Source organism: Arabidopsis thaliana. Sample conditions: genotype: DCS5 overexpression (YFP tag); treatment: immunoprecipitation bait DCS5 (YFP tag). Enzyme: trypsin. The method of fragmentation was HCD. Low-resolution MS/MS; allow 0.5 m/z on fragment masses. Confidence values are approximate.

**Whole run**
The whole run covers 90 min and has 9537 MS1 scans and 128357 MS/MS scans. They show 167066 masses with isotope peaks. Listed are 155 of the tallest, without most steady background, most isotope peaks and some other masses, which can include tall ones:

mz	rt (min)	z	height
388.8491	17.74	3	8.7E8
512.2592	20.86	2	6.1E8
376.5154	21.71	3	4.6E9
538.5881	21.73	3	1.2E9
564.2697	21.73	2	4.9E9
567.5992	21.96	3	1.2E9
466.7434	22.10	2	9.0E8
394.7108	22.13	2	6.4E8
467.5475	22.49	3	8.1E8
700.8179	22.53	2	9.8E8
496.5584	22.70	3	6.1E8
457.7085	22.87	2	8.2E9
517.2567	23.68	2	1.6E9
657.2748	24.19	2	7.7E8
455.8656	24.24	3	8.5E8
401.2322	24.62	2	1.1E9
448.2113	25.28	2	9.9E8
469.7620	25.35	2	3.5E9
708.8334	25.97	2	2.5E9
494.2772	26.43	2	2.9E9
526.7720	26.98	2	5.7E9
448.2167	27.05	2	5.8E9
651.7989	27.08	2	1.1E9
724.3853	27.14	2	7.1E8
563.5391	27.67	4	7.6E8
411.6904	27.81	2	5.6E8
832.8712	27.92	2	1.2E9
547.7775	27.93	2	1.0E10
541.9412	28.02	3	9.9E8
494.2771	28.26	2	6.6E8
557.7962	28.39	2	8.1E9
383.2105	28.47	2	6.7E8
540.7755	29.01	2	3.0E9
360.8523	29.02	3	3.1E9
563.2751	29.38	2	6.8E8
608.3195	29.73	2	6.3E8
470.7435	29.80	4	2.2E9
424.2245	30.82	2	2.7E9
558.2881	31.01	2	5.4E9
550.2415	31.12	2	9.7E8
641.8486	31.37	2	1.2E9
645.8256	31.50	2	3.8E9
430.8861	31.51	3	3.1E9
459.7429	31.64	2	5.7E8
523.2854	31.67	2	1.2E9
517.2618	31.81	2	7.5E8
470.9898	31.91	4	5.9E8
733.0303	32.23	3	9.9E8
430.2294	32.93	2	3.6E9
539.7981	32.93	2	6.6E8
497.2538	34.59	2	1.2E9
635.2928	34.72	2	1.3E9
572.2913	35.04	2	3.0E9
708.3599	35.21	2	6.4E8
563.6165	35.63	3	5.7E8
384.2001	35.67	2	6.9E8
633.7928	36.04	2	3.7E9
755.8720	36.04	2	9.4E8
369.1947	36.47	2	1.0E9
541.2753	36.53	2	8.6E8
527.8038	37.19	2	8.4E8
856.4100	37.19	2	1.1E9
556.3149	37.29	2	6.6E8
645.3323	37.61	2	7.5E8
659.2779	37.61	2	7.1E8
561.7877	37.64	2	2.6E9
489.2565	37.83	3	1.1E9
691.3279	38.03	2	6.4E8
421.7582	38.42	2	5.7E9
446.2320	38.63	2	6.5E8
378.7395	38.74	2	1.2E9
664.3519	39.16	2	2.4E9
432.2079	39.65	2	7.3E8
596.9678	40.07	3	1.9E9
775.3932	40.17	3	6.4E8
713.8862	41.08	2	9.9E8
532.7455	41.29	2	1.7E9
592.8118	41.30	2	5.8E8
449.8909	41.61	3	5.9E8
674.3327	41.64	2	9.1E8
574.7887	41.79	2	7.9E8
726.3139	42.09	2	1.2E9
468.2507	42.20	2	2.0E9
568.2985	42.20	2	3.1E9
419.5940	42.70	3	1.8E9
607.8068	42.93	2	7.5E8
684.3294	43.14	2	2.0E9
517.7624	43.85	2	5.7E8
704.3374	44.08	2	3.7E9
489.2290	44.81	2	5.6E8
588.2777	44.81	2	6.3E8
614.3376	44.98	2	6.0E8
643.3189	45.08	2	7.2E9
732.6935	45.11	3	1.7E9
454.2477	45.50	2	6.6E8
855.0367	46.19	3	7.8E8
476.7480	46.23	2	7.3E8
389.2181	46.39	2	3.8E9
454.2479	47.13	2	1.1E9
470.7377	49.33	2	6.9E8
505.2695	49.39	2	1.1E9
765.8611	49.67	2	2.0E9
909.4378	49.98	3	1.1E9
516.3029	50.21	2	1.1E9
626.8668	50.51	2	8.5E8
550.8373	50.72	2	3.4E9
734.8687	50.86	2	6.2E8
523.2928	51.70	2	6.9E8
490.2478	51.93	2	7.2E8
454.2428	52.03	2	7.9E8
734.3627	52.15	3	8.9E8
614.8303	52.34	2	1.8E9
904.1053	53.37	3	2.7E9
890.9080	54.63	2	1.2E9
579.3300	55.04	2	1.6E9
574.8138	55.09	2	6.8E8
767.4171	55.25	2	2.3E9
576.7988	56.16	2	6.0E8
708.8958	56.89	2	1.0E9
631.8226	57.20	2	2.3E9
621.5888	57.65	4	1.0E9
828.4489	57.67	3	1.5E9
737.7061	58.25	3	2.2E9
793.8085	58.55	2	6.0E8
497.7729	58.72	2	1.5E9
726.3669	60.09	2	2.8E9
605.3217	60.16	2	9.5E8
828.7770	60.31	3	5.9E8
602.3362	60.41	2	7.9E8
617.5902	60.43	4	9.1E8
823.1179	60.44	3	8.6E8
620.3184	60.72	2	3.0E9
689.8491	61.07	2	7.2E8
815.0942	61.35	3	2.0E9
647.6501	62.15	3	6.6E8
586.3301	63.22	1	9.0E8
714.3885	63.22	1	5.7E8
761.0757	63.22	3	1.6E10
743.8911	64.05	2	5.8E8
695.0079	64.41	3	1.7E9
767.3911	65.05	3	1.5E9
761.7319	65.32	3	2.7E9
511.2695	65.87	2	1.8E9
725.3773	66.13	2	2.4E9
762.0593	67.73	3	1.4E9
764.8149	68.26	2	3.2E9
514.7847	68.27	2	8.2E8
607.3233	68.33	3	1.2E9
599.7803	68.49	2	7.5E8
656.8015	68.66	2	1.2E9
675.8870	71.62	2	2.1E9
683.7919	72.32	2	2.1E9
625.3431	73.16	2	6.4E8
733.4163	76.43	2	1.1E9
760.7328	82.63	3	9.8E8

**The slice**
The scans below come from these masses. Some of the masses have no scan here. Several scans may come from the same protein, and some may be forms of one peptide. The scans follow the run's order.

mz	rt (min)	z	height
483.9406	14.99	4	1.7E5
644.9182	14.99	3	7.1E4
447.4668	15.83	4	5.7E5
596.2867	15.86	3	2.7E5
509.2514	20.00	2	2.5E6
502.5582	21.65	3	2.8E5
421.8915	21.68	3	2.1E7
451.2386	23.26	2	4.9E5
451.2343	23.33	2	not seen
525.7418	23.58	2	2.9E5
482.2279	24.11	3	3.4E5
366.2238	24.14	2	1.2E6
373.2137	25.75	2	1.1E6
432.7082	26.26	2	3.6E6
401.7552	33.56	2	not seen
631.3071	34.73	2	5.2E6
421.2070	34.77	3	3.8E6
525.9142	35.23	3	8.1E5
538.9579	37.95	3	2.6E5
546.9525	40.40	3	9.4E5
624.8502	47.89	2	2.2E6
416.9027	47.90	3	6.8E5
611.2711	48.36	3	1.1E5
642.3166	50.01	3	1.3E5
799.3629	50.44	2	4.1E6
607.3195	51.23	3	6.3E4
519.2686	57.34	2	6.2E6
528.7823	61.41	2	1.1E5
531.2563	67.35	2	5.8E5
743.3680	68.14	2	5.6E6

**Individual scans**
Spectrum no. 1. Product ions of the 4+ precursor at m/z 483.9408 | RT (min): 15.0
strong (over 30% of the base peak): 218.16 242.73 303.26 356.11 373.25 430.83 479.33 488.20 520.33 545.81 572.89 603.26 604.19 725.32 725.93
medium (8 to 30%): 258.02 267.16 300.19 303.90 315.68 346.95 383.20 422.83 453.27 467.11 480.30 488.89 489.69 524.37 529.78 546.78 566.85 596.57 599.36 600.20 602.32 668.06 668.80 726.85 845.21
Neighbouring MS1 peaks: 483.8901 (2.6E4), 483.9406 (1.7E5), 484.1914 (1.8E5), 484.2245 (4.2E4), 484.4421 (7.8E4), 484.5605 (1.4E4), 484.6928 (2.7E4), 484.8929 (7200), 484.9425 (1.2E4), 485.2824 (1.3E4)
Explained peaks: 218.16: y_2 +AK | 346.95: y_3 +E | 242.73: y_4++ +H | 599.36: y_5 +D | 300.19: y_5++ | 845.21: y_14++ | 315.68: b_5++ | 373.25: b_6++ +D | 430.83: b_7++ +D | 488.20: b_8++ +D | 545.81: b_9++ +D | 603.26: b_10++ +D | 668.06: b_11++ +E | 725.32: b_12++ +D | 529.78: b_13+++ +H | 572.89: b_14+++ +E | 383.20: b_3-NH3 | 602.32: a_5
Potential peptides:
- SRRDDDDDDDEDHEAK, secure, 99%
Source protein: Universal stress protein PHOS34 (PHOS34, Q8L4N1)

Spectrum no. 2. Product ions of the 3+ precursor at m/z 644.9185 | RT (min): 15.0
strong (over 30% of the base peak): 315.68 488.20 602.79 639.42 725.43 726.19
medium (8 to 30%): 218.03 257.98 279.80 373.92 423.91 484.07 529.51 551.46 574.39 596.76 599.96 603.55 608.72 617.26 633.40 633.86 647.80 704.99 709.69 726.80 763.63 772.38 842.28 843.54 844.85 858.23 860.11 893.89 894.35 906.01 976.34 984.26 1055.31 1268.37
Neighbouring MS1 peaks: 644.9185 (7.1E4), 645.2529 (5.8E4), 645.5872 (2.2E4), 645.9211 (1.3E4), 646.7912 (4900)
Same neutral mass as scan 1, in a different charge state and at about the same time. The peaks in common include that scan's b_5++, b_8++, b_10++, b_12++ and y_2.
Explained peaks: 218.03: y_2 +AK | 843.54: y_7 | 709.69: y_12++ | 315.68: b_5++ | 488.20: b_8++ +DDD | 602.79: b_10++ +DD | 725.43: b_12++ +ED | 858.23: b_14++ +HE | 893.89: b_15++ +A | 842.28: b_7-H2O | 484.07: y_4 or b_12+++
Potential peptides:
- SRRDDDDDDDEDHEAK, secure, 99%
Source protein: Universal stress protein PHOS34 (PHOS34, Q8L4N1)

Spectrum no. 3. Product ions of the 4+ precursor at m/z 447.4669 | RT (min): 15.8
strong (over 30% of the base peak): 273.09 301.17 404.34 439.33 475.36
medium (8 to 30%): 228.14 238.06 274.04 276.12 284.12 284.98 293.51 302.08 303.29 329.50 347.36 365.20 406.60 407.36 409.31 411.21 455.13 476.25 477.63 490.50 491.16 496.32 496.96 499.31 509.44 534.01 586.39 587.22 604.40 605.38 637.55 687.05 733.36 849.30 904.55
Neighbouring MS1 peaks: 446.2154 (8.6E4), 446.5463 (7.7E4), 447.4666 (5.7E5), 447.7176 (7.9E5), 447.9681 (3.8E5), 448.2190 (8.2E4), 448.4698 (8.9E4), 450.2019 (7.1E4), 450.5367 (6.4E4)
Explained peaks: 303.29: y_2 +RK | 404.34: y_3 +T | 475.36: y_4 +A | 604.40: y_5 +E | 733.36: y_6 +E | 904.55: y_8 +GN | 301.17: b_2 +YH | 586.39: y_5-H2O | 273.09: a_2 | 476.25: y_4 13C | 605.38: y_5 13C
Potential peptides:
- YHPDKNQGNEEATRK, secure, 99%
Source protein: DnaJ protein ERDJ3B (ERDJ3B, Q9LZK5)

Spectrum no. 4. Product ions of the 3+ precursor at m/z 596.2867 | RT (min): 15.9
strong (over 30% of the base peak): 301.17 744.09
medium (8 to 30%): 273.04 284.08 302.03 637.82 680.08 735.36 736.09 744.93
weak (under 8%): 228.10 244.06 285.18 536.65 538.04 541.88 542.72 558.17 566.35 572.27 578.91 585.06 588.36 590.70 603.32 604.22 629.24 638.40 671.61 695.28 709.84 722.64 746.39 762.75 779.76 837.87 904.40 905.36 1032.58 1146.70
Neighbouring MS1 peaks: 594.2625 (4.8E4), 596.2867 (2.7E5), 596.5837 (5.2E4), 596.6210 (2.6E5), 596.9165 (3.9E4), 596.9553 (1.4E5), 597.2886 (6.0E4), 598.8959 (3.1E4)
Same neutral mass as scan 3, at another charge and at about the same time. Recurring here: that scan's b_2, y_5 and y_8.
Explained peaks: 604.22: y_5 | 904.40: y_8 +GNE | 1032.58: y_9 +Q | 1146.70: y_10 +N | 637.82: y_11++ +K | 695.28: y_12++ +D | 744.09: y_13++ +P | 301.17: b_2 +YH | 284.08: b_2-NH3 | 273.04: a_2 | 735.36: y_13-NH3++ or y_13-H2O++ | 905.36: y_8 13C
Potential peptides:
- YHPDKNQGNEEATRK, secure, 99%
Source protein: DnaJ protein ERDJ3B (ERDJ3B, Q9LZK5)

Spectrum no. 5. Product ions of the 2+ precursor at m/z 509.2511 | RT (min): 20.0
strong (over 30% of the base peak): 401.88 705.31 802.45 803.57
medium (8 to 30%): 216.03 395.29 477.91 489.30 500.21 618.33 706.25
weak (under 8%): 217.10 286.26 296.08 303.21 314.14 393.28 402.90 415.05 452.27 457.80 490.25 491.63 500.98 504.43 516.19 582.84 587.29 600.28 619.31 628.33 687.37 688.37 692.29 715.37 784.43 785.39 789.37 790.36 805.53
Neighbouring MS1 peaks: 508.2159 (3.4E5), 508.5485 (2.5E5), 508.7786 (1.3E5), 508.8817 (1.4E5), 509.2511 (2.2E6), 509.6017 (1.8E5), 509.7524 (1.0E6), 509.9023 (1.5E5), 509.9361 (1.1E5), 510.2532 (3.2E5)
Explained peaks: 303.21: y_2 +QR | 489.30: y_4 +SV | 618.33: y_5 +E | 705.31: y_6 +S | 802.45: y_7 +P | 401.88: y_7++ | 452.27: y_8++ +T | 216.03: b_2 +NT | 715.37: b_7 | 286.26: y_2-NH3 | 600.28: y_5-H2O | 784.43: y_7-H2O | 785.39: y_7-NH3 | 296.08: b_3-NH3 | 500.21: p-H2O++ | 490.25: y_4 13C | 619.31: y_5 13C | 706.25: y_6 13C | 803.57: y_7 13C
Potential peptides:
- NTPSESVQR, secure, 99%
Source protein: Protein ILITYHIA (ILA, F4I893)

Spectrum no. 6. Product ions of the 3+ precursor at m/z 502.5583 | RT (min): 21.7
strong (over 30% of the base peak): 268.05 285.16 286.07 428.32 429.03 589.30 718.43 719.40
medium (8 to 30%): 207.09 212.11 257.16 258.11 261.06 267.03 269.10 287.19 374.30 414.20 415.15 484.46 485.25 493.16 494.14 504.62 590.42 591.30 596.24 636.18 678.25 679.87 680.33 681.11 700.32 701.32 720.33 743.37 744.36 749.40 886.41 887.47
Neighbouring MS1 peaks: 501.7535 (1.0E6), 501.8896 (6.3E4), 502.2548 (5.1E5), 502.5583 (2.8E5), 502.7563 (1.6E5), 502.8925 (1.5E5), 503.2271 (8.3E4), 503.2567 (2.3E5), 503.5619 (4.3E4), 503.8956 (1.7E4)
Explained peaks: 261.06: y_2 +NK | 678.25: y_6 | 749.40: y_7 +A | 886.41: y_8 +H | 636.18: y_12++ | 679.87: y_13++ +S | 207.09: a_2 | 493.16: y_9++ or a_5 | 887.47: y_8 13C
Potential peptides:
- FSN(deam)GNVHASDNTNK, favoured, 75%
- FSNGN(deam)VHASDNTNK, outside chance, 20%
Same sequence; the site is what is uncertain.
Source protein: NAD kinase 2, chloroplastic (NADK2, Q9C5W3)

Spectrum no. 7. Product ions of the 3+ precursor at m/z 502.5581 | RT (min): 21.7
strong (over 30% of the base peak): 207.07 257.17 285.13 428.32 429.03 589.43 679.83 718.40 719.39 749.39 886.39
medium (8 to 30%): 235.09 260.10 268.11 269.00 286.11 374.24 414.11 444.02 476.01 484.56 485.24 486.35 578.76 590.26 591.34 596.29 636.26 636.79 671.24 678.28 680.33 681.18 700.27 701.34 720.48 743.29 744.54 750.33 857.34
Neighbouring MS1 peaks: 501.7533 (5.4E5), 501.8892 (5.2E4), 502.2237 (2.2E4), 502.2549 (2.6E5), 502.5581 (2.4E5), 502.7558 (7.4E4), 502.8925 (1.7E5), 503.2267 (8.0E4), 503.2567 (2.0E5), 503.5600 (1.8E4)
Explained peaks: 476.01: y_4 | 678.28: y_6 +SD | 749.39: y_7 +A | 886.39: y_8 +H | 444.02: y_8++ | 578.76: y_11++ +GNV | 636.26: y_12++ +N(deam) | 679.83: y_13++ +S | 235.09: b_2 +FS | 207.07: a_2 | 750.33: y_7 13C
Potential peptides:
- FSN(deam)GNVHASDNTNK, probable, 95%
Source protein: NAD kinase 2, chloroplastic (NADK2, Q9C5W3)

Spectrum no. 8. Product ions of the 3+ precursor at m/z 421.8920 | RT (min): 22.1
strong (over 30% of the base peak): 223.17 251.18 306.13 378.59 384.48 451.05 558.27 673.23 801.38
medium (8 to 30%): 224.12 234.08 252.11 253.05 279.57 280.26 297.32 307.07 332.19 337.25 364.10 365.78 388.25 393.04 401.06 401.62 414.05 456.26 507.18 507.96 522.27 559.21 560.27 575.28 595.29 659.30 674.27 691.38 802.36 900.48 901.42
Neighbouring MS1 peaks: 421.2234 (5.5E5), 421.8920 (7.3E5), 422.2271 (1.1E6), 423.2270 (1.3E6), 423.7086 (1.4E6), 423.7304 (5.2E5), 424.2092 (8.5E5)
Explained peaks: 306.13: y_2 +MR | 558.27: y_4 +HD | 673.23: y_5 +D | 337.25: y_5++ | 801.38: y_6 +K | 401.06: y_6++ | 900.48: y_7 +V | 451.05: y_7++ | 507.18: y_8++ +I | 384.48: y_9+++ +H | 251.18: b_2 +IH | 223.17: a_2 | 364.10: b_3 or b_9+++ | 559.21: y_4 13C | 802.36: y_6 13C | 901.42: y_7 13C
Potential peptides:
- IHIVKDHDMR, secure, 99%
Source protein: Universal stress protein PHOS34 (PHOS34, Q8L4N1) (or a close relative)

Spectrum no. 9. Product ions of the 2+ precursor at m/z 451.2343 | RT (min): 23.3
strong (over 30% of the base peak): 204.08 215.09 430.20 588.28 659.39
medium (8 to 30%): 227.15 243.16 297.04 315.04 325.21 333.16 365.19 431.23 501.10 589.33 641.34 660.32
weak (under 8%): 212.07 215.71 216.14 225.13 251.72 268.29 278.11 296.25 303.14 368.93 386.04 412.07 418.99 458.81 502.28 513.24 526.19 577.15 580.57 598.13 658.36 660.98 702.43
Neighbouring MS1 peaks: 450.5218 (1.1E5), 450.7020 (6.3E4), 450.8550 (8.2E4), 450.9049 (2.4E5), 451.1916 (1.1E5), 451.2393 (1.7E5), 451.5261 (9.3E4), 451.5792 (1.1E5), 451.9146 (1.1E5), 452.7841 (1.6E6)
Explained peaks: 204.08: y_2 +GK | 333.16: y_3 +E | 430.20: y_4 +P | 215.71: y_4++ | 501.10: y_5 +A | 588.28: y_6 +S | 659.39: y_7 +A | 243.16: b_2 +EL | 641.34: y_7-H2O | 225.13: b_2-H2O | 296.25: b_3-H2O | 215.09: a_2 | 431.23: y_4 13C | 589.33: y_6 13C | 660.32: y_7 13C
Potential peptides:
- ELASAPEGK, secure, 99%
Source protein: Protein ILITYHIA (ILA, F4I893)

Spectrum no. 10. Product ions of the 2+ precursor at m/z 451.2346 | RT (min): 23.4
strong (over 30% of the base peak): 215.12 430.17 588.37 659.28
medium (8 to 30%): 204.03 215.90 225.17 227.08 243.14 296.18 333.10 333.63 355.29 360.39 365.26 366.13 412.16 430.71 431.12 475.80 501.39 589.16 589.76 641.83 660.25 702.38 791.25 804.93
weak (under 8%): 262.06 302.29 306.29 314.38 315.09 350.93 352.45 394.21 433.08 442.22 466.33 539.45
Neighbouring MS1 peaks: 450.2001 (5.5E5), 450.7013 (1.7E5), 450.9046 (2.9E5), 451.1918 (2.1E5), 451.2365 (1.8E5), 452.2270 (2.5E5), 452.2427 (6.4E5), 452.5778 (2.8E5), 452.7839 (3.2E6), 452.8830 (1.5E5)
Same precursor as scan 9 and at about the same time. The peaks in common include that scan's b_2, y_2, y_3, y_4, y_5, y_6 and y_7.
Explained peaks: 204.03: y_2 +GK | 333.10: y_3 +E | 430.17: y_4 +P | 501.39: y_5 +A | 588.37: y_6 +S | 659.28: y_7 +A | 243.14: b_2 +EL | 314.38: b_3 +A | 315.09: y_3-H2O | 412.16: y_4-H2O | 225.17: b_2-H2O | 296.18: b_3-H2O | 215.12: a_2 | 442.22: p-H2O++ | 660.25: y_7 13C
Potential peptides:
- ELASAPEGK, secure, 99%
Source protein: Protein ILITYHIA (ILA, F4I893)

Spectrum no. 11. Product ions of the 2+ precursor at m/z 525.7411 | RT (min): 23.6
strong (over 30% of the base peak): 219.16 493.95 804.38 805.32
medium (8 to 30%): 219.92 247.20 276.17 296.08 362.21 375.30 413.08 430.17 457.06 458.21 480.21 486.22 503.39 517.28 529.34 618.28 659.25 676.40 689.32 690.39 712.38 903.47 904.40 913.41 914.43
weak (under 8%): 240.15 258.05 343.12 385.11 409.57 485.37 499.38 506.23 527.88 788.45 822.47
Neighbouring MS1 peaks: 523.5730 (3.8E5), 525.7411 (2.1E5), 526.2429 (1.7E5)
Explained peaks: 276.17: y_2 +EK | 375.30: y_3 +V | 503.39: y_4 +Q | 618.28: y_5 +D | 689.32: y_6 +A | 804.38: y_7 +D | 903.47: y_8 +V | 247.20: b_2 +M(ox)V | 362.21: b_3 +D | 676.40: b_6 +ADQ | 258.05: y_2-H2O | 485.37: y_4-H2O | 659.25: b_6-NH3 | 219.16: a_2 | 805.32: y_7 13C
Potential peptides:
- M(ox)VDADQVEK, secure, 99%
Source protein: Large ribosomal subunit protein bL31c (RPL31, Q9FWS4)

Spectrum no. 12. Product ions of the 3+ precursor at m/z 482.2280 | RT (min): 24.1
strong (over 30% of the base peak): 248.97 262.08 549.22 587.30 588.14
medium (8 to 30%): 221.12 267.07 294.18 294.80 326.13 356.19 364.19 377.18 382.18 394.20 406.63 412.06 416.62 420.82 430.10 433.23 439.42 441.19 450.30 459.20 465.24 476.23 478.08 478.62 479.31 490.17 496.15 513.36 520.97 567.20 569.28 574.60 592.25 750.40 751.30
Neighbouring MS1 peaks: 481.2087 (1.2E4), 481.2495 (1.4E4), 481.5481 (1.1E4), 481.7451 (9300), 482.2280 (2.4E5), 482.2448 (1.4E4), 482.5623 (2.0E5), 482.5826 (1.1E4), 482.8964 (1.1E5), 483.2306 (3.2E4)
Explained peaks: 262.08: y_2 +DK | 377.18: y_3 +D | 490.17: y_4 +L | 587.30: y_5 +P | 750.40: y_6 +Y | 267.07: b_2 +EH | 382.18: b_3 +D | 496.15: b_4 +N | 567.20: b_5 +A | 592.25: b_10++ | 569.28: y_5-H2O | 549.22: b_5-H2O | 420.82: b_7-H2O++ | 248.97: b_4++ or b_2-H2O | 478.08: b_8++ or b_4-H2O | 476.23: p-H2O+++ | 588.14: y_5 13C | 751.30: y_6 13C
Potential peptides:
- EHDNAKYPLDDK, secure, 99%
Source protein: Cell division cycle 5-like protein (CDC5, P92948)

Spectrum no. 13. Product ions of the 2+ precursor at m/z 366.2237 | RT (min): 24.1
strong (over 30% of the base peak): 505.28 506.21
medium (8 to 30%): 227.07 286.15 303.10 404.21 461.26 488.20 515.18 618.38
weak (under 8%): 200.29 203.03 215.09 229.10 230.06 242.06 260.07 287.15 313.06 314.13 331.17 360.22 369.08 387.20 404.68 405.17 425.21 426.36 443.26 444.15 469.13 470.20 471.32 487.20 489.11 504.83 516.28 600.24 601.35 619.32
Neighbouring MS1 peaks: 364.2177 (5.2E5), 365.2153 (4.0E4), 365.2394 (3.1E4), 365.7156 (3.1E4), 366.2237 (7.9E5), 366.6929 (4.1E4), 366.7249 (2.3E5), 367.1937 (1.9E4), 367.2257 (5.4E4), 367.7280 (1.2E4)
Explained peaks: 505.28: y_5 | 618.38: y_6 +L | 227.07: b_2 +LL | 470.20: b_5 +SVG | 487.20: y_5-H2O | 488.20: y_5-NH3 | 600.24: y_6-H2O | 286.15: a_3 | 471.32: b_5 13C | 489.11: y_5-NH3 13C | 506.21: y_5 13C | 619.32: y_6 13C
Potential peptides:
- LLSVGSR, favoured, 70%
Source protein: non-specific serine/threonine protein kinase (AT9943_LOCUS4051, A0A7G2DYA2) (or a close relative), if the peptide is right

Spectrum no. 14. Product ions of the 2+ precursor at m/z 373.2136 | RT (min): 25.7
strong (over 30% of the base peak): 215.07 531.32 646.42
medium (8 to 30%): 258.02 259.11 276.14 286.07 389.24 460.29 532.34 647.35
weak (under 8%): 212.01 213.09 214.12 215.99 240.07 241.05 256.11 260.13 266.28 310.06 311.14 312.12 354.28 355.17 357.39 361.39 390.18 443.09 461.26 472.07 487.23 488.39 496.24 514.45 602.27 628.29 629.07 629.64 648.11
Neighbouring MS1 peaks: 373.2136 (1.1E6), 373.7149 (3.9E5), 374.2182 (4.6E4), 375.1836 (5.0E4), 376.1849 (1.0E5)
Explained peaks: 276.14: y_2 +TR | 389.24: y_3 +L | 460.29: y_4 +A | 531.32: y_5 +A | 266.28: y_5++ | 646.42: y_6 +D | 215.07: b_2 +VD | 286.07: b_3 +A | 259.11: y_2-NH3 | 628.29: y_6-H2O | 258.02: a_3 or y_2-H2O | 390.18: y_3 13C | 461.26: y_4 13C | 532.34: y_5 13C | 647.35: y_6 13C
Potential peptides:
- VDAALTR, secure, 99%
Source protein: SWI/SNF complex component SNF12 homolog (At5g14170, Q9FMT4)

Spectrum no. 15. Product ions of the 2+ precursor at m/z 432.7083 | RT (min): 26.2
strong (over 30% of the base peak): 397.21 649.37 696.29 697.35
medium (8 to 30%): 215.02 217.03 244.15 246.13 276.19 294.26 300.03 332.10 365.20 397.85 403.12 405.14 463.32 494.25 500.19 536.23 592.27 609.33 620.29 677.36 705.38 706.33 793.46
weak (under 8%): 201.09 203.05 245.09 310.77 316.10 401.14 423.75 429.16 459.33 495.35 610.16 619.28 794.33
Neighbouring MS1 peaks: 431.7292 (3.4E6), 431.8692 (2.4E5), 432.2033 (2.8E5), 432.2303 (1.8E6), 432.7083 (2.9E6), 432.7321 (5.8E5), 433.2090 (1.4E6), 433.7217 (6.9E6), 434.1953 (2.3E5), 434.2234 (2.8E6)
Explained peaks: 294.26: y_2 +FK | 365.20: y_3 +A | 494.25: y_4 +E | 609.33: y_5 +D | 696.29: y_6 +S | 793.46: y_7 +P | 397.21: y_7++ | 500.19: b_5 | 276.19: y_2-H2O | 592.27: y_5-NH3 | 423.75: p-H2O++ | 610.16: y_5 13C | 697.35: y_6 13C | 794.33: y_7 13C
Potential peptides:
- APSDEAFK, secure, 99%
Source protein: Fasciclin-like arabinogalactan protein 8 (FLA8, O22126) (or a close relative)

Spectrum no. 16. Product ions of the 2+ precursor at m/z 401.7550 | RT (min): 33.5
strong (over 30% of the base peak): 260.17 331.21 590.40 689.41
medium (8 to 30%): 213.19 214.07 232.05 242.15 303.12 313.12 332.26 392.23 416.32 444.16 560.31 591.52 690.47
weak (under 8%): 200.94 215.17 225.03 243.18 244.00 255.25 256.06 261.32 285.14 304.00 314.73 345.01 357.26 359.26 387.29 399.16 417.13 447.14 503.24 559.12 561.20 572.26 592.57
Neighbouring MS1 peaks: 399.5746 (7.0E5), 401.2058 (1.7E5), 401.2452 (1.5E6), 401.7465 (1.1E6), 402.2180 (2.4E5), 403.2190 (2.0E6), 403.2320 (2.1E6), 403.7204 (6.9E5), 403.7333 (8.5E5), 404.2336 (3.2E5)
Explained peaks: 260.17: y_2 +LK | 359.26: y_3 +V | 416.32: y_4 +G | 590.40: y_6 +SS | 689.41: y_7 +V | 213.19: b_2 +LV | 387.29: b_4 +SS | 444.16: b_5 +G | 242.15: y_2-H2O | 417.13: y_4 13C | 591.52: y_6 13C | 690.47: y_7 13C
Potential peptides:
- LVSSGVLK, favoured, 70%
- LVSSGVIK, outside chance, 30%
These differ only by I and L, which have the same mass.
Source protein: Fasciclin-like arabinogalactan protein 8 (FLA8, O22126) (or a close relative)

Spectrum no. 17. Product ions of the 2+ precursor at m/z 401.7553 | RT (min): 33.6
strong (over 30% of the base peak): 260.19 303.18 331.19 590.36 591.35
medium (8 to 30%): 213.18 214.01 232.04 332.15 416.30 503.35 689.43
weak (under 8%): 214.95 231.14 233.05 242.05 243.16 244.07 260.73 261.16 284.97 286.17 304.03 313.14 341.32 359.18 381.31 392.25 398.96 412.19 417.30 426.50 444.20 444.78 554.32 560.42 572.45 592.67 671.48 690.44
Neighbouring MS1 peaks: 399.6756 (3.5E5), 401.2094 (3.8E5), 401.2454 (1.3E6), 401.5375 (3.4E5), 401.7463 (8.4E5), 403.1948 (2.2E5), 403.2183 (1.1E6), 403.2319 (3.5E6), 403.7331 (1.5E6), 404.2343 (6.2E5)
Explained peaks: 260.19: y_2 +LK | 416.30: y_4 +GV | 503.35: y_5 +S | 590.36: y_6 +S | 689.43: y_7 +V | 213.18: b_2 +LV | 444.20: b_5 +SSG | 341.32: y_3-H2O | 671.48: y_7-H2O | 417.30: y_4 13C | 591.35: y_6 13C | 690.44: y_7 13C
Potential peptides:
- LVSSGVLK, favoured, 70%
- LVSSGVIK, outside chance, 30%
These differ only by I and L, which have the same mass.
Source protein: Fasciclin-like arabinogalactan protein 8 (FLA8, O22126) (or a close relative)

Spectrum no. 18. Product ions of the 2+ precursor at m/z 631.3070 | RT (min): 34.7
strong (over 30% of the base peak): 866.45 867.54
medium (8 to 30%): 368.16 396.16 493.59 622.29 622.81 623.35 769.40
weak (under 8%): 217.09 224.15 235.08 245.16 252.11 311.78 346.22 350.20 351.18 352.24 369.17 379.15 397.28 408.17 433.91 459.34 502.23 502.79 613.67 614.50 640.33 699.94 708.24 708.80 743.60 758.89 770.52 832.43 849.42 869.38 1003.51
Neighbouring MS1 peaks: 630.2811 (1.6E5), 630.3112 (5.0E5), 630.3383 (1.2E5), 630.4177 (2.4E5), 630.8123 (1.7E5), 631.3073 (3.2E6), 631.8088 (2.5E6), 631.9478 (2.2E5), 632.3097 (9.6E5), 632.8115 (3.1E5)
Explained peaks: 346.22: y_3 +GNR | 459.34: y_4 +L | 769.40: y_6 +FY | 866.45: y_7 +P | 433.91: y_7++ | 1003.51: y_8 +H | 502.23: y_8++ | 396.16: b_4 | 640.33: b_6 +PF | 849.42: y_7-NH3 | 379.15: b_4-NH3 | 368.16: a_4 | 397.28: b_4 13C | 770.52: y_6 13C | 867.54: y_7 13C
Potential peptides:
- SGNHPFYLGNR, secure, 99%
Source protein: Large ribosomal subunit protein bL31c (RPL31, Q9FWS4)

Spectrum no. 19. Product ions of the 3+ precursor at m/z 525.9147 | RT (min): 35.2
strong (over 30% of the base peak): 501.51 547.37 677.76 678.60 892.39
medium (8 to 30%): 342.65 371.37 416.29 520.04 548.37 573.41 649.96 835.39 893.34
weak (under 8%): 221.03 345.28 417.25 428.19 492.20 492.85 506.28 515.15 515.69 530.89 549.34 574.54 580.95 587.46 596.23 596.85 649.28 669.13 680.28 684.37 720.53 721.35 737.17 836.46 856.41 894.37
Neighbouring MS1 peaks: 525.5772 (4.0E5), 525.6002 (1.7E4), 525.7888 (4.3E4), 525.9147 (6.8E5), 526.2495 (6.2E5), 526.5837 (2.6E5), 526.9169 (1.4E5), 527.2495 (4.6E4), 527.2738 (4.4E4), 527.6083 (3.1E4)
Explained peaks: 416.29: y_4 | 547.37: y_5 +M | 684.37: y_6 +H | 342.65: y_6++ | 371.37: y_7++ +G | 856.41: y_8 +D | 573.41: b_5 | 720.53: b_6 +F | 835.39: b_7 +D | 892.39: b_8 +G | 580.95: b_10++ +HM | 506.28: b_9-H2O++ | 520.04: p-H2O+++ | 417.25: y_4 13C | 548.37: y_5 13C | 574.54: b_5 13C | 721.35: b_6 13C | 836.46: b_7 13C | 893.34: b_8 13C
Potential peptides:
- SREEAFDGHMAIGR, secure, 99%
Source protein: Uncharacterized TPR repeat-containing protein At1g05150 (At1g05150, O23052)

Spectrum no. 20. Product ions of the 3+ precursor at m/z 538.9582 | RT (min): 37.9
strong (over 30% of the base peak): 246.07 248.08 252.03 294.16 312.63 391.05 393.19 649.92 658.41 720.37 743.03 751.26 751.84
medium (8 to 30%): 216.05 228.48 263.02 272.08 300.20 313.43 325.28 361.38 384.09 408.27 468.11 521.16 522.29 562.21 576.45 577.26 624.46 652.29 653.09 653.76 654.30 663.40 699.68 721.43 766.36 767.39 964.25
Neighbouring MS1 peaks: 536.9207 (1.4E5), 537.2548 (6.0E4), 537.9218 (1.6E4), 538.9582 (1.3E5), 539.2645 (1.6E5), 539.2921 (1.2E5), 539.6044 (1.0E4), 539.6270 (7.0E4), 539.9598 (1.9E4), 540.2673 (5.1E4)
Explained peaks: 248.08: y_2 +TK | 576.45: y_5 +SQI | 663.40: y_6 +S | 720.37: y_7 +G | 658.41: y_12++ | 751.84: y_13++ +W | 300.20: b_2 +LW | 652.29: b_5 +RPV | 766.36: b_6 +N | 272.08: a_2 | 721.43: y_7 13C | 767.39: b_6 13C
Potential peptides:
- LWRPVNEGSSQITK, secure, 99%
Source protein: Uncharacterized TPR repeat-containing protein At1g05150 (At1g05150, O23052)

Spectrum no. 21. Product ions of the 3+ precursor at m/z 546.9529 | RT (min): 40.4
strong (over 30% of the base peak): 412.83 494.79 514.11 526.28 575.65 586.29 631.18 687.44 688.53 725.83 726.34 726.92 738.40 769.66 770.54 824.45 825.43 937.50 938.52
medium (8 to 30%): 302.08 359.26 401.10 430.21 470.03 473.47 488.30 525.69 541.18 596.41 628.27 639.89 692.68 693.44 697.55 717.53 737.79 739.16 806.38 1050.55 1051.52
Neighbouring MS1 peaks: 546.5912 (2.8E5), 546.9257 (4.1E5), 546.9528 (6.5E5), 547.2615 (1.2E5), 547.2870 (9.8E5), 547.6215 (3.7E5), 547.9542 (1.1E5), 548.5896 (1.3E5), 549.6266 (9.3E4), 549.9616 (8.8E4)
Explained peaks: 359.26: y_3 +PSR | 430.21: y_4 +A | 586.29: y_6 +GV | 687.44: y_7 +T | 824.45: y_8 +H | 412.83: y_8++ | 937.50: y_9 +L | 1050.55: y_10 +I | 526.28: y_10++ | 575.65: y_11++ +V | 639.89: y_12++ +E | 697.55: y_13++ +D | 726.34: y_14++ +G | 769.66: y_15++ +S | 806.38: y_8-H2O | 596.41: b_12-H2O++ | 541.18: p-H2O+++ | 825.43: y_8 13C | 938.52: y_9 13C | 1051.52: y_10 13C
Potential peptides:
- TSGDEVILHTGVAPSR, secure, 99%
Source protein: Fasciclin-like arabinogalactan protein 8 (FLA8, O22126)

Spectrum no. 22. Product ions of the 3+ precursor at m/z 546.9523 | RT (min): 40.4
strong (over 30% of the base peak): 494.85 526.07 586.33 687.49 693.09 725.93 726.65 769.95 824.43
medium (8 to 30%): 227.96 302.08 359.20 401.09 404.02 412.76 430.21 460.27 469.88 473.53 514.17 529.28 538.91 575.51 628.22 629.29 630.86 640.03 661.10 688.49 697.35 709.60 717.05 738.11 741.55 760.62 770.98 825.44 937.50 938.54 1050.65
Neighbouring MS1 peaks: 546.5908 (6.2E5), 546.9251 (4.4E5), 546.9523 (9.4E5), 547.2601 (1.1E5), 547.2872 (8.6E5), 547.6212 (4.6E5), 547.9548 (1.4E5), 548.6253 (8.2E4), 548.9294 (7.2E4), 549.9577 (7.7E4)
Same precursor as scan 21 and at about the same time. Recurring here: that scan's y_8++, y_9, y_10, y_10++, y_11++, y_12++, y_13++ and y_14++.
Explained peaks: 359.20: y_3 +PSR | 430.21: y_4 +A | 529.28: y_5 +V | 586.33: y_6 +G | 687.49: y_7 +T | 824.43: y_8 +H | 412.76: y_8++ | 937.50: y_9 +L | 1050.65: y_10 +I | 526.07: y_10++ | 575.51: y_11++ +V | 640.03: y_12++ +E | 697.35: y_13++ +D | 725.93: y_14++ +G | 630.86: y_12-H2O++ | 717.05: y_14-H2O++ | 688.49: y_7 13C | 825.44: y_8 13C | 938.54: y_9 13C
Potential peptides:
- TSGDEVILHTGVAPSR, secure, 99%
Source protein: Fasciclin-like arabinogalactan protein 8 (FLA8, O22126)

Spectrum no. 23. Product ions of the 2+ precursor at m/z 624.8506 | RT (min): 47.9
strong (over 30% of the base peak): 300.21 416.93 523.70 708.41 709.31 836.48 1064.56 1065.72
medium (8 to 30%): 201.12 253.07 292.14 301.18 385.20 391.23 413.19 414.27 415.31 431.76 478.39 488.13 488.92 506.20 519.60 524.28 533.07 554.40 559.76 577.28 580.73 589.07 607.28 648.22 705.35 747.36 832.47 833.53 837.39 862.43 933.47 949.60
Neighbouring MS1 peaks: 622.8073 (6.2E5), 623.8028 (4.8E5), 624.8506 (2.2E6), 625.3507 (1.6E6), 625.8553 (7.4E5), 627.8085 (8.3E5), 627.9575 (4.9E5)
Explained peaks: 554.40: y_5 | 708.41: y_7 +PG | 836.48: y_8 +K | 949.60: y_9 +L | 1064.56: y_10 +D | 533.07: y_10++ | 300.21: b_3 +AID | 413.19: b_4 +L | 832.47: b_8 | 416.93: b_8++ | 524.28: b_5-NH3 | 385.20: a_4 | 523.70: b_10++ or y_10-H2O++ | 709.31: y_7 13C | 837.39: y_8 13C | 1065.72: y_10 13C
Potential peptides:
- AIDLKPGHVDAL, secure, 99%
Source protein: Uncharacterized TPR repeat-containing protein At1g05150 (At1g05150, O23052) (or a close relative)

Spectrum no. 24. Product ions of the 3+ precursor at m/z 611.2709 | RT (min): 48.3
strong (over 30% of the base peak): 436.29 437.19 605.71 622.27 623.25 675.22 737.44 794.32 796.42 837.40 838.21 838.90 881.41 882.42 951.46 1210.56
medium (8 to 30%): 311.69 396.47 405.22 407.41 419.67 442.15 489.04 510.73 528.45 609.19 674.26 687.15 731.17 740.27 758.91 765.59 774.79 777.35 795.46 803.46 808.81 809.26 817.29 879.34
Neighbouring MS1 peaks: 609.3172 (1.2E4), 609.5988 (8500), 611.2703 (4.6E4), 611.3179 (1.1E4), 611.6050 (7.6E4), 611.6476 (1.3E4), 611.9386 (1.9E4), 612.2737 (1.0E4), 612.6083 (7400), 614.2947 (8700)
Explained peaks: 436.29: y_3 +FNR | 622.27: y_4 +W | 311.69: y_4++ | 737.44: y_5 +D | 794.32: y_6 +G | 881.41: y_7 +S | 758.91: y_12++ | 674.26: b_6 | 837.40: b_7 +Y | 419.67: b_7++ | 951.46: b_8 +N | 1210.56: b_11 +SGD | 777.35: y_6-NH3 | 510.73: b_9-H2O++ | 795.46: y_6 13C | 882.42: y_7 13C
Potential peptides:
- SLDRDSYNSGDWFNR, secure, 99%
Source protein: Pullulanase 1, chloroplastic (PU1, Q8GTR4)

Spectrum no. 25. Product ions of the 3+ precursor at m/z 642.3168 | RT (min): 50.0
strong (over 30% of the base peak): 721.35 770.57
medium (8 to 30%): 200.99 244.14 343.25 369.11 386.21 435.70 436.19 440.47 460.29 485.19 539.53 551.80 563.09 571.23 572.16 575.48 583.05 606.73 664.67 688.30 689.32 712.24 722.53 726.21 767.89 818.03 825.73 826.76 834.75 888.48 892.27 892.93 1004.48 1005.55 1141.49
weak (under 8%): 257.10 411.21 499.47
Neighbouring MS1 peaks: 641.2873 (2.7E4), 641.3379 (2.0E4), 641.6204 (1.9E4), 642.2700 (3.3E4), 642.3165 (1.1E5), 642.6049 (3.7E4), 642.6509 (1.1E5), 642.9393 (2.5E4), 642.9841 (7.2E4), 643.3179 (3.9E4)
Explained peaks: 575.48: y_5 | 688.30: y_6 +I | 1004.48: y_9 +SND | 1141.49: y_10 +H | 571.23: y_10++ | 606.73: y_11++ +A | 664.67: y_12++ +D | 721.35: y_13++ +L | 770.57: y_14++ +V | 834.75: y_15++ +E | 892.27: y_16++ +N | 257.10: b_3 +AAN | 386.21: b_4 +E | 485.19: b_5 +V | 369.11: b_4-NH3 | 1005.55: y_9 13C
Potential peptides:
- AANEVLDAHSNDIESALR, secure, 99%
Source protein: Protein ALTERED SEED GERMINATION 2 (ASG2, Q94BQ3)

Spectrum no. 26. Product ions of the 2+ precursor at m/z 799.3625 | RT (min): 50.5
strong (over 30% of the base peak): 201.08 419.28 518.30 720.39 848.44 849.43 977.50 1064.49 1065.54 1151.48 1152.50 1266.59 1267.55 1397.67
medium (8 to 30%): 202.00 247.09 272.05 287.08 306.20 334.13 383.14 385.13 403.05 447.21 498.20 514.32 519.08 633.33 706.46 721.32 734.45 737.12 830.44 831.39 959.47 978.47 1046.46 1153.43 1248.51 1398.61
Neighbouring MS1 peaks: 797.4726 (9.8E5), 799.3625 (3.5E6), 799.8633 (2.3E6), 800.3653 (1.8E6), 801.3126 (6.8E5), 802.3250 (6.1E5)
Explained peaks: 306.20: y_2 +MR | 419.28: y_3 +I | 518.30: y_4 +V | 633.33: y_5 +D | 720.39: y_6 +S | 848.44: y_7 +Q | 977.50: y_8 +E | 1064.49: y_9 +S | 1151.48: y_10 +S | 1266.59: y_11 +D | 1397.67: y_12 +M | 201.08: b_2 +SL | 447.21: b_4 +MD | 830.44: y_7-H2O | 959.47: y_8-H2O | 1046.46: y_9-H2O | 1248.51: y_11-H2O | 721.32: y_6 13C | 849.43: y_7 13C | 978.47: y_8 13C | 1065.54: y_9 13C | 1152.50: y_10 13C | 1267.55: y_11 13C | 1398.61: y_12 13C
Potential peptides:
- SLMDSSEQSDVIMR, secure, 99%
Source protein: ATP-dependent zinc metalloprotease FTSH 8, chloroplastic (FTSH8, Q8W585)

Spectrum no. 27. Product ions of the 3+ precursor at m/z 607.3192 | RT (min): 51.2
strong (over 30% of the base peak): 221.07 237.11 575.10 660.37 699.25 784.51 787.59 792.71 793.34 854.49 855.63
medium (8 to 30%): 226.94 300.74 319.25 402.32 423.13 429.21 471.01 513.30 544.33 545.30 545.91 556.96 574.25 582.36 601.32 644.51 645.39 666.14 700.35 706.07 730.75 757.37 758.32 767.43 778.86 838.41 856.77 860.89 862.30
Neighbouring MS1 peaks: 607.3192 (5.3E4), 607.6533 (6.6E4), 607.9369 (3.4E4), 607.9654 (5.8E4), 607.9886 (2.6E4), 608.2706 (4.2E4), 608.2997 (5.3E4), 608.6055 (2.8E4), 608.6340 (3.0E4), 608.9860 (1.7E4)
Explained peaks: 402.32: y_3 +LNR | 644.51: y_5 +LE | 757.37: y_6 +L | 854.49: y_7 +P | 699.25: y_13++ | 792.71: y_14++ +W | 860.89: y_15++ +H | 237.11: b_2 +VH | 423.13: b_3 +W | 838.41: b_8 | 645.39: b_12++ | 513.30: y_4-H2O | 601.32: p-H2O+++
Potential peptides:
- VHWDADGGKPLLELNR, secure, 99%
Source protein: Probable methyltransferase PMT23 (At2g40280, Q9SIZ3)

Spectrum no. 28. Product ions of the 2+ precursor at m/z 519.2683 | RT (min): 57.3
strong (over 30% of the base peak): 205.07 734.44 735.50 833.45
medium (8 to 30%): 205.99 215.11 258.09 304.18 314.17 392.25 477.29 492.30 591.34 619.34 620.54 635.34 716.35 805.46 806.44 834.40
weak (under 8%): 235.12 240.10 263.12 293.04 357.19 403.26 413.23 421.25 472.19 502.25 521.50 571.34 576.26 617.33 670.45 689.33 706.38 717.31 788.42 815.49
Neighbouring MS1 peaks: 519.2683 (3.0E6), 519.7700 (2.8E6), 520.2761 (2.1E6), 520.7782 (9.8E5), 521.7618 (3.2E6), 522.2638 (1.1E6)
Explained peaks: 205.07: y_1 +W | 304.18: y_2 +V | 617.33: y_5 +VVD | 258.09: b_2 +KE | 421.25: b_3 +Y | 619.34: b_5 +VV | 734.44: b_6 +D | 833.45: b_7 +V | 240.10: b_2-H2O | 403.26: b_3-H2O | 502.25: b_4-H2O | 716.35: b_6-H2O | 815.49: b_7-H2O | 492.30: a_4 | 591.34: a_5 | 706.38: a_6 | 805.46: a_7 | 735.50: b_6 13C | 834.40: b_7 13C
Potential peptides:
- KEYVVDVW, secure, 99%
Source protein: Large ribosomal subunit protein bL31c (RPL31, Q9FWS4)

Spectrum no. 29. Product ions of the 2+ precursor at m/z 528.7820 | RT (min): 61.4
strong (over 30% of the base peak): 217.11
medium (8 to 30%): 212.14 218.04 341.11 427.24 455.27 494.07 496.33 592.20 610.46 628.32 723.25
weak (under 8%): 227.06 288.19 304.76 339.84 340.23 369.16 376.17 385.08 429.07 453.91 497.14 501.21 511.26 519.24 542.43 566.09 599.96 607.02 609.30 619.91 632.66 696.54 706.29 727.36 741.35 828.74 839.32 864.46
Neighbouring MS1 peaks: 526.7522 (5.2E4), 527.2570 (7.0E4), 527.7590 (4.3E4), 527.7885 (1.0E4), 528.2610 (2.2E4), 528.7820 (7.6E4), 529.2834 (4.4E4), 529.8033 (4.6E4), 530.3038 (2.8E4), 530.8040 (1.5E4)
Explained peaks: 217.11: y_2 +PT | 212.14: b_2 +NP | 341.11: b_3 +E | 628.32: b_6 +ISS | 741.35: b_7 +L | 610.46: b_6-H2O | 723.25: b_7-H2O
Potential peptides:
- NPEISSLVPT, secure, 99%
Source protein: Protein ILITYHIA (ILA, F4I893)

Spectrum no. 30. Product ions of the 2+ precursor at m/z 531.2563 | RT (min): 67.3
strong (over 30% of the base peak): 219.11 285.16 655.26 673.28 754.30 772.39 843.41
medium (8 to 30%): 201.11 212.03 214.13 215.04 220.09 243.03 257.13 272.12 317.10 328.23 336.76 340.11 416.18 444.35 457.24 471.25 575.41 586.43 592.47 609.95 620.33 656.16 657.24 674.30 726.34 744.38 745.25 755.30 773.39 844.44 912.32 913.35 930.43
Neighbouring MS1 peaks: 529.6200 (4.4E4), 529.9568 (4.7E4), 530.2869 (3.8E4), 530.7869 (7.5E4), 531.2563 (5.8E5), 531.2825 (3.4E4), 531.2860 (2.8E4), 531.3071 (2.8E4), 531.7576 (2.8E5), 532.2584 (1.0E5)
Explained peaks: 219.11: y_2 +SL | 285.16: b_2 +HF | 471.25: b_3 +W | 673.28: b_5 +DS | 772.39: b_6 +V | 843.41: b_7 +A | 930.43: b_8 +S | 201.11: y_2-H2O | 655.26: b_5-H2O | 754.30: b_6-H2O | 257.13: a_2 | 744.38: a_6 | 656.16: b_5-H2O 13C | 674.30: b_5 13C | 755.30: b_6-H2O 13C | 773.39: b_6 13C | 844.44: b_7 13C
Potential peptides:
- HFWDSVASL, secure, 99%
Source protein: FAD/NAD(P)-binding oxidoreductase family protein (F11F8_15, Q9SF45)

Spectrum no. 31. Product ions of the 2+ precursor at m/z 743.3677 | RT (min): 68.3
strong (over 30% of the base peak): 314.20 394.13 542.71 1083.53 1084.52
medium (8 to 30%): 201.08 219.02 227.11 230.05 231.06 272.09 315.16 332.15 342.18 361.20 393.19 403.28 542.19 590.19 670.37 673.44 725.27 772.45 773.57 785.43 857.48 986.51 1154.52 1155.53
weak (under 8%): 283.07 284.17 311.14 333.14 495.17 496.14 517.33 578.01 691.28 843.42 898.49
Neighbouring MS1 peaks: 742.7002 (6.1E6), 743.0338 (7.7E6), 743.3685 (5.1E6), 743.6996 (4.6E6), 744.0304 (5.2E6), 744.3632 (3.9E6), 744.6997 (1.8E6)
Explained peaks: 393.19: y_3 +VFK | 857.48: y_7 | 986.51: y_8 +E | 1083.53: y_9 +P | 542.71: y_9++ | 1154.52: y_10 +A | 578.01: y_10++ | 219.02: b_2 +MS | 332.15: b_3 +L | 403.28: b_4 +A | 201.08: b_2-H2O | 314.20: b_3-H2O | 1084.52: y_9 13C | 1155.53: y_10 13C
Potential peptides:
- MSLAPEDTFTVFK, secure, 99%
Source protein: Protein ILITYHIA (ILA, F4I893)

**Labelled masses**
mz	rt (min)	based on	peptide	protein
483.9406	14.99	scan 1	SRRDDDDDDDEDHEAK	PHOS34
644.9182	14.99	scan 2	SRRDDDDDDDEDHEAK	PHOS34
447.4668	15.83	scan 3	YHPDKNQGNEEATRK	ERDJ3B
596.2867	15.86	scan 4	YHPDKNQGNEEATRK	ERDJ3B
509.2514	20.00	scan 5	NTPSESVQR	ILA
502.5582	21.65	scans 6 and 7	FSN(deam)GNVHASDNTNK	NADK2
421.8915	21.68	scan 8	IHIVKDHDMR	PHOS34 (or a close relative)
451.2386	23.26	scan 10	ELASAPEGK	ILA
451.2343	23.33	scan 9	ELASAPEGK	ILA
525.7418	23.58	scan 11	M(ox)VDADQVEK	RPL31
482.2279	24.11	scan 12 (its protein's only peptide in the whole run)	EHDNAKYPLDDK	CDC5 (rests on one peptide)
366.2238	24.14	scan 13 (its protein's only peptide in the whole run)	LLSVGSR (uncertain)	non-specific serine/threonine protein kinase (A0A7G2DYA2) (or a close relative), if the peptide is right (rests on one peptide)
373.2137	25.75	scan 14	VDAALTR	At5g14170
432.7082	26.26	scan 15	APSDEAFK	FLA8 (or a close relative)
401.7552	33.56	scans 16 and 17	LVSSGVLK (I or L uncertain)	FLA8 (or a close relative)
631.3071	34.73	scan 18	SGNHPFYLGNR	RPL31
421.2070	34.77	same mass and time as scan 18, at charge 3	SGNHPFYLGNR	RPL31
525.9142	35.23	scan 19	SREEAFDGHMAIGR	At1g05150
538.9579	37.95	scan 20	LWRPVNEGSSQITK	At1g05150
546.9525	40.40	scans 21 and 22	TSGDEVILHTGVAPSR	FLA8
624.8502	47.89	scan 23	AIDLKPGHVDAL	At1g05150 (or a close relative)
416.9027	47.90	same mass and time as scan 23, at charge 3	AIDLKPGHVDAL	At1g05150 (or a close relative)
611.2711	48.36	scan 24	SLDRDSYNSGDWFNR	PU1
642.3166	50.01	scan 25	AANEVLDAHSNDIESALR	ASG2
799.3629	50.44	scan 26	SLMDSSEQSDVIMR	FTSH8
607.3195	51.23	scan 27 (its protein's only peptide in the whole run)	VHWDADGGKPLLELNR	At2g40280 (rests on one peptide)
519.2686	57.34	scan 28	KEYVVDVW	RPL31
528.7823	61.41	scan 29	NPEISSLVPT	ILA
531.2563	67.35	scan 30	HFWDSVASL	FAD/NAD(P)-binding oxidoreductase family protein (Q9SF45)
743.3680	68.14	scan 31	MSLAPEDTFTVFK	ILA

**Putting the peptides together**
- Scans 1, 2 and 8: 2 peptides of Universal stress protein PHOS34 (PHOS34, Q8L4N1). These scans cover residues 143-152 and 230-245 of its 260 residues. 1 of the peptides could also come from a close relative.
- Scans 5, 9, 10, 29 and 31: 4 peptides of Protein ILITYHIA (ILA, F4I893). These scans cover residues 475-483, 841-853, 1372-1380 and 1600-1609 of its 2696 residues.
- Scans 11, 18 and 28: 3 peptides of Large ribosomal subunit protein bL31c (RPL31, Q9FWS4). These scans cover residues 78-96 and 100-108 of its 144 residues.
- Scans 15, 16, 17, 21 and 22: 3 peptides of Fasciclin-like arabinogalactan protein 8 (FLA8, O22126). These scans cover residues 206-213, 227-234 and 291-306 of its 420 residues. 2 of the peptides could also come from a close relative.
- Scans 19, 20 and 23: 3 peptides of Uncharacterized TPR repeat-containing protein At1g05150 (At1g05150, O23052). These scans cover residues 229-242, 404-415 and 649-662 of its 808 residues. 1 of the peptides could also come from a close relative.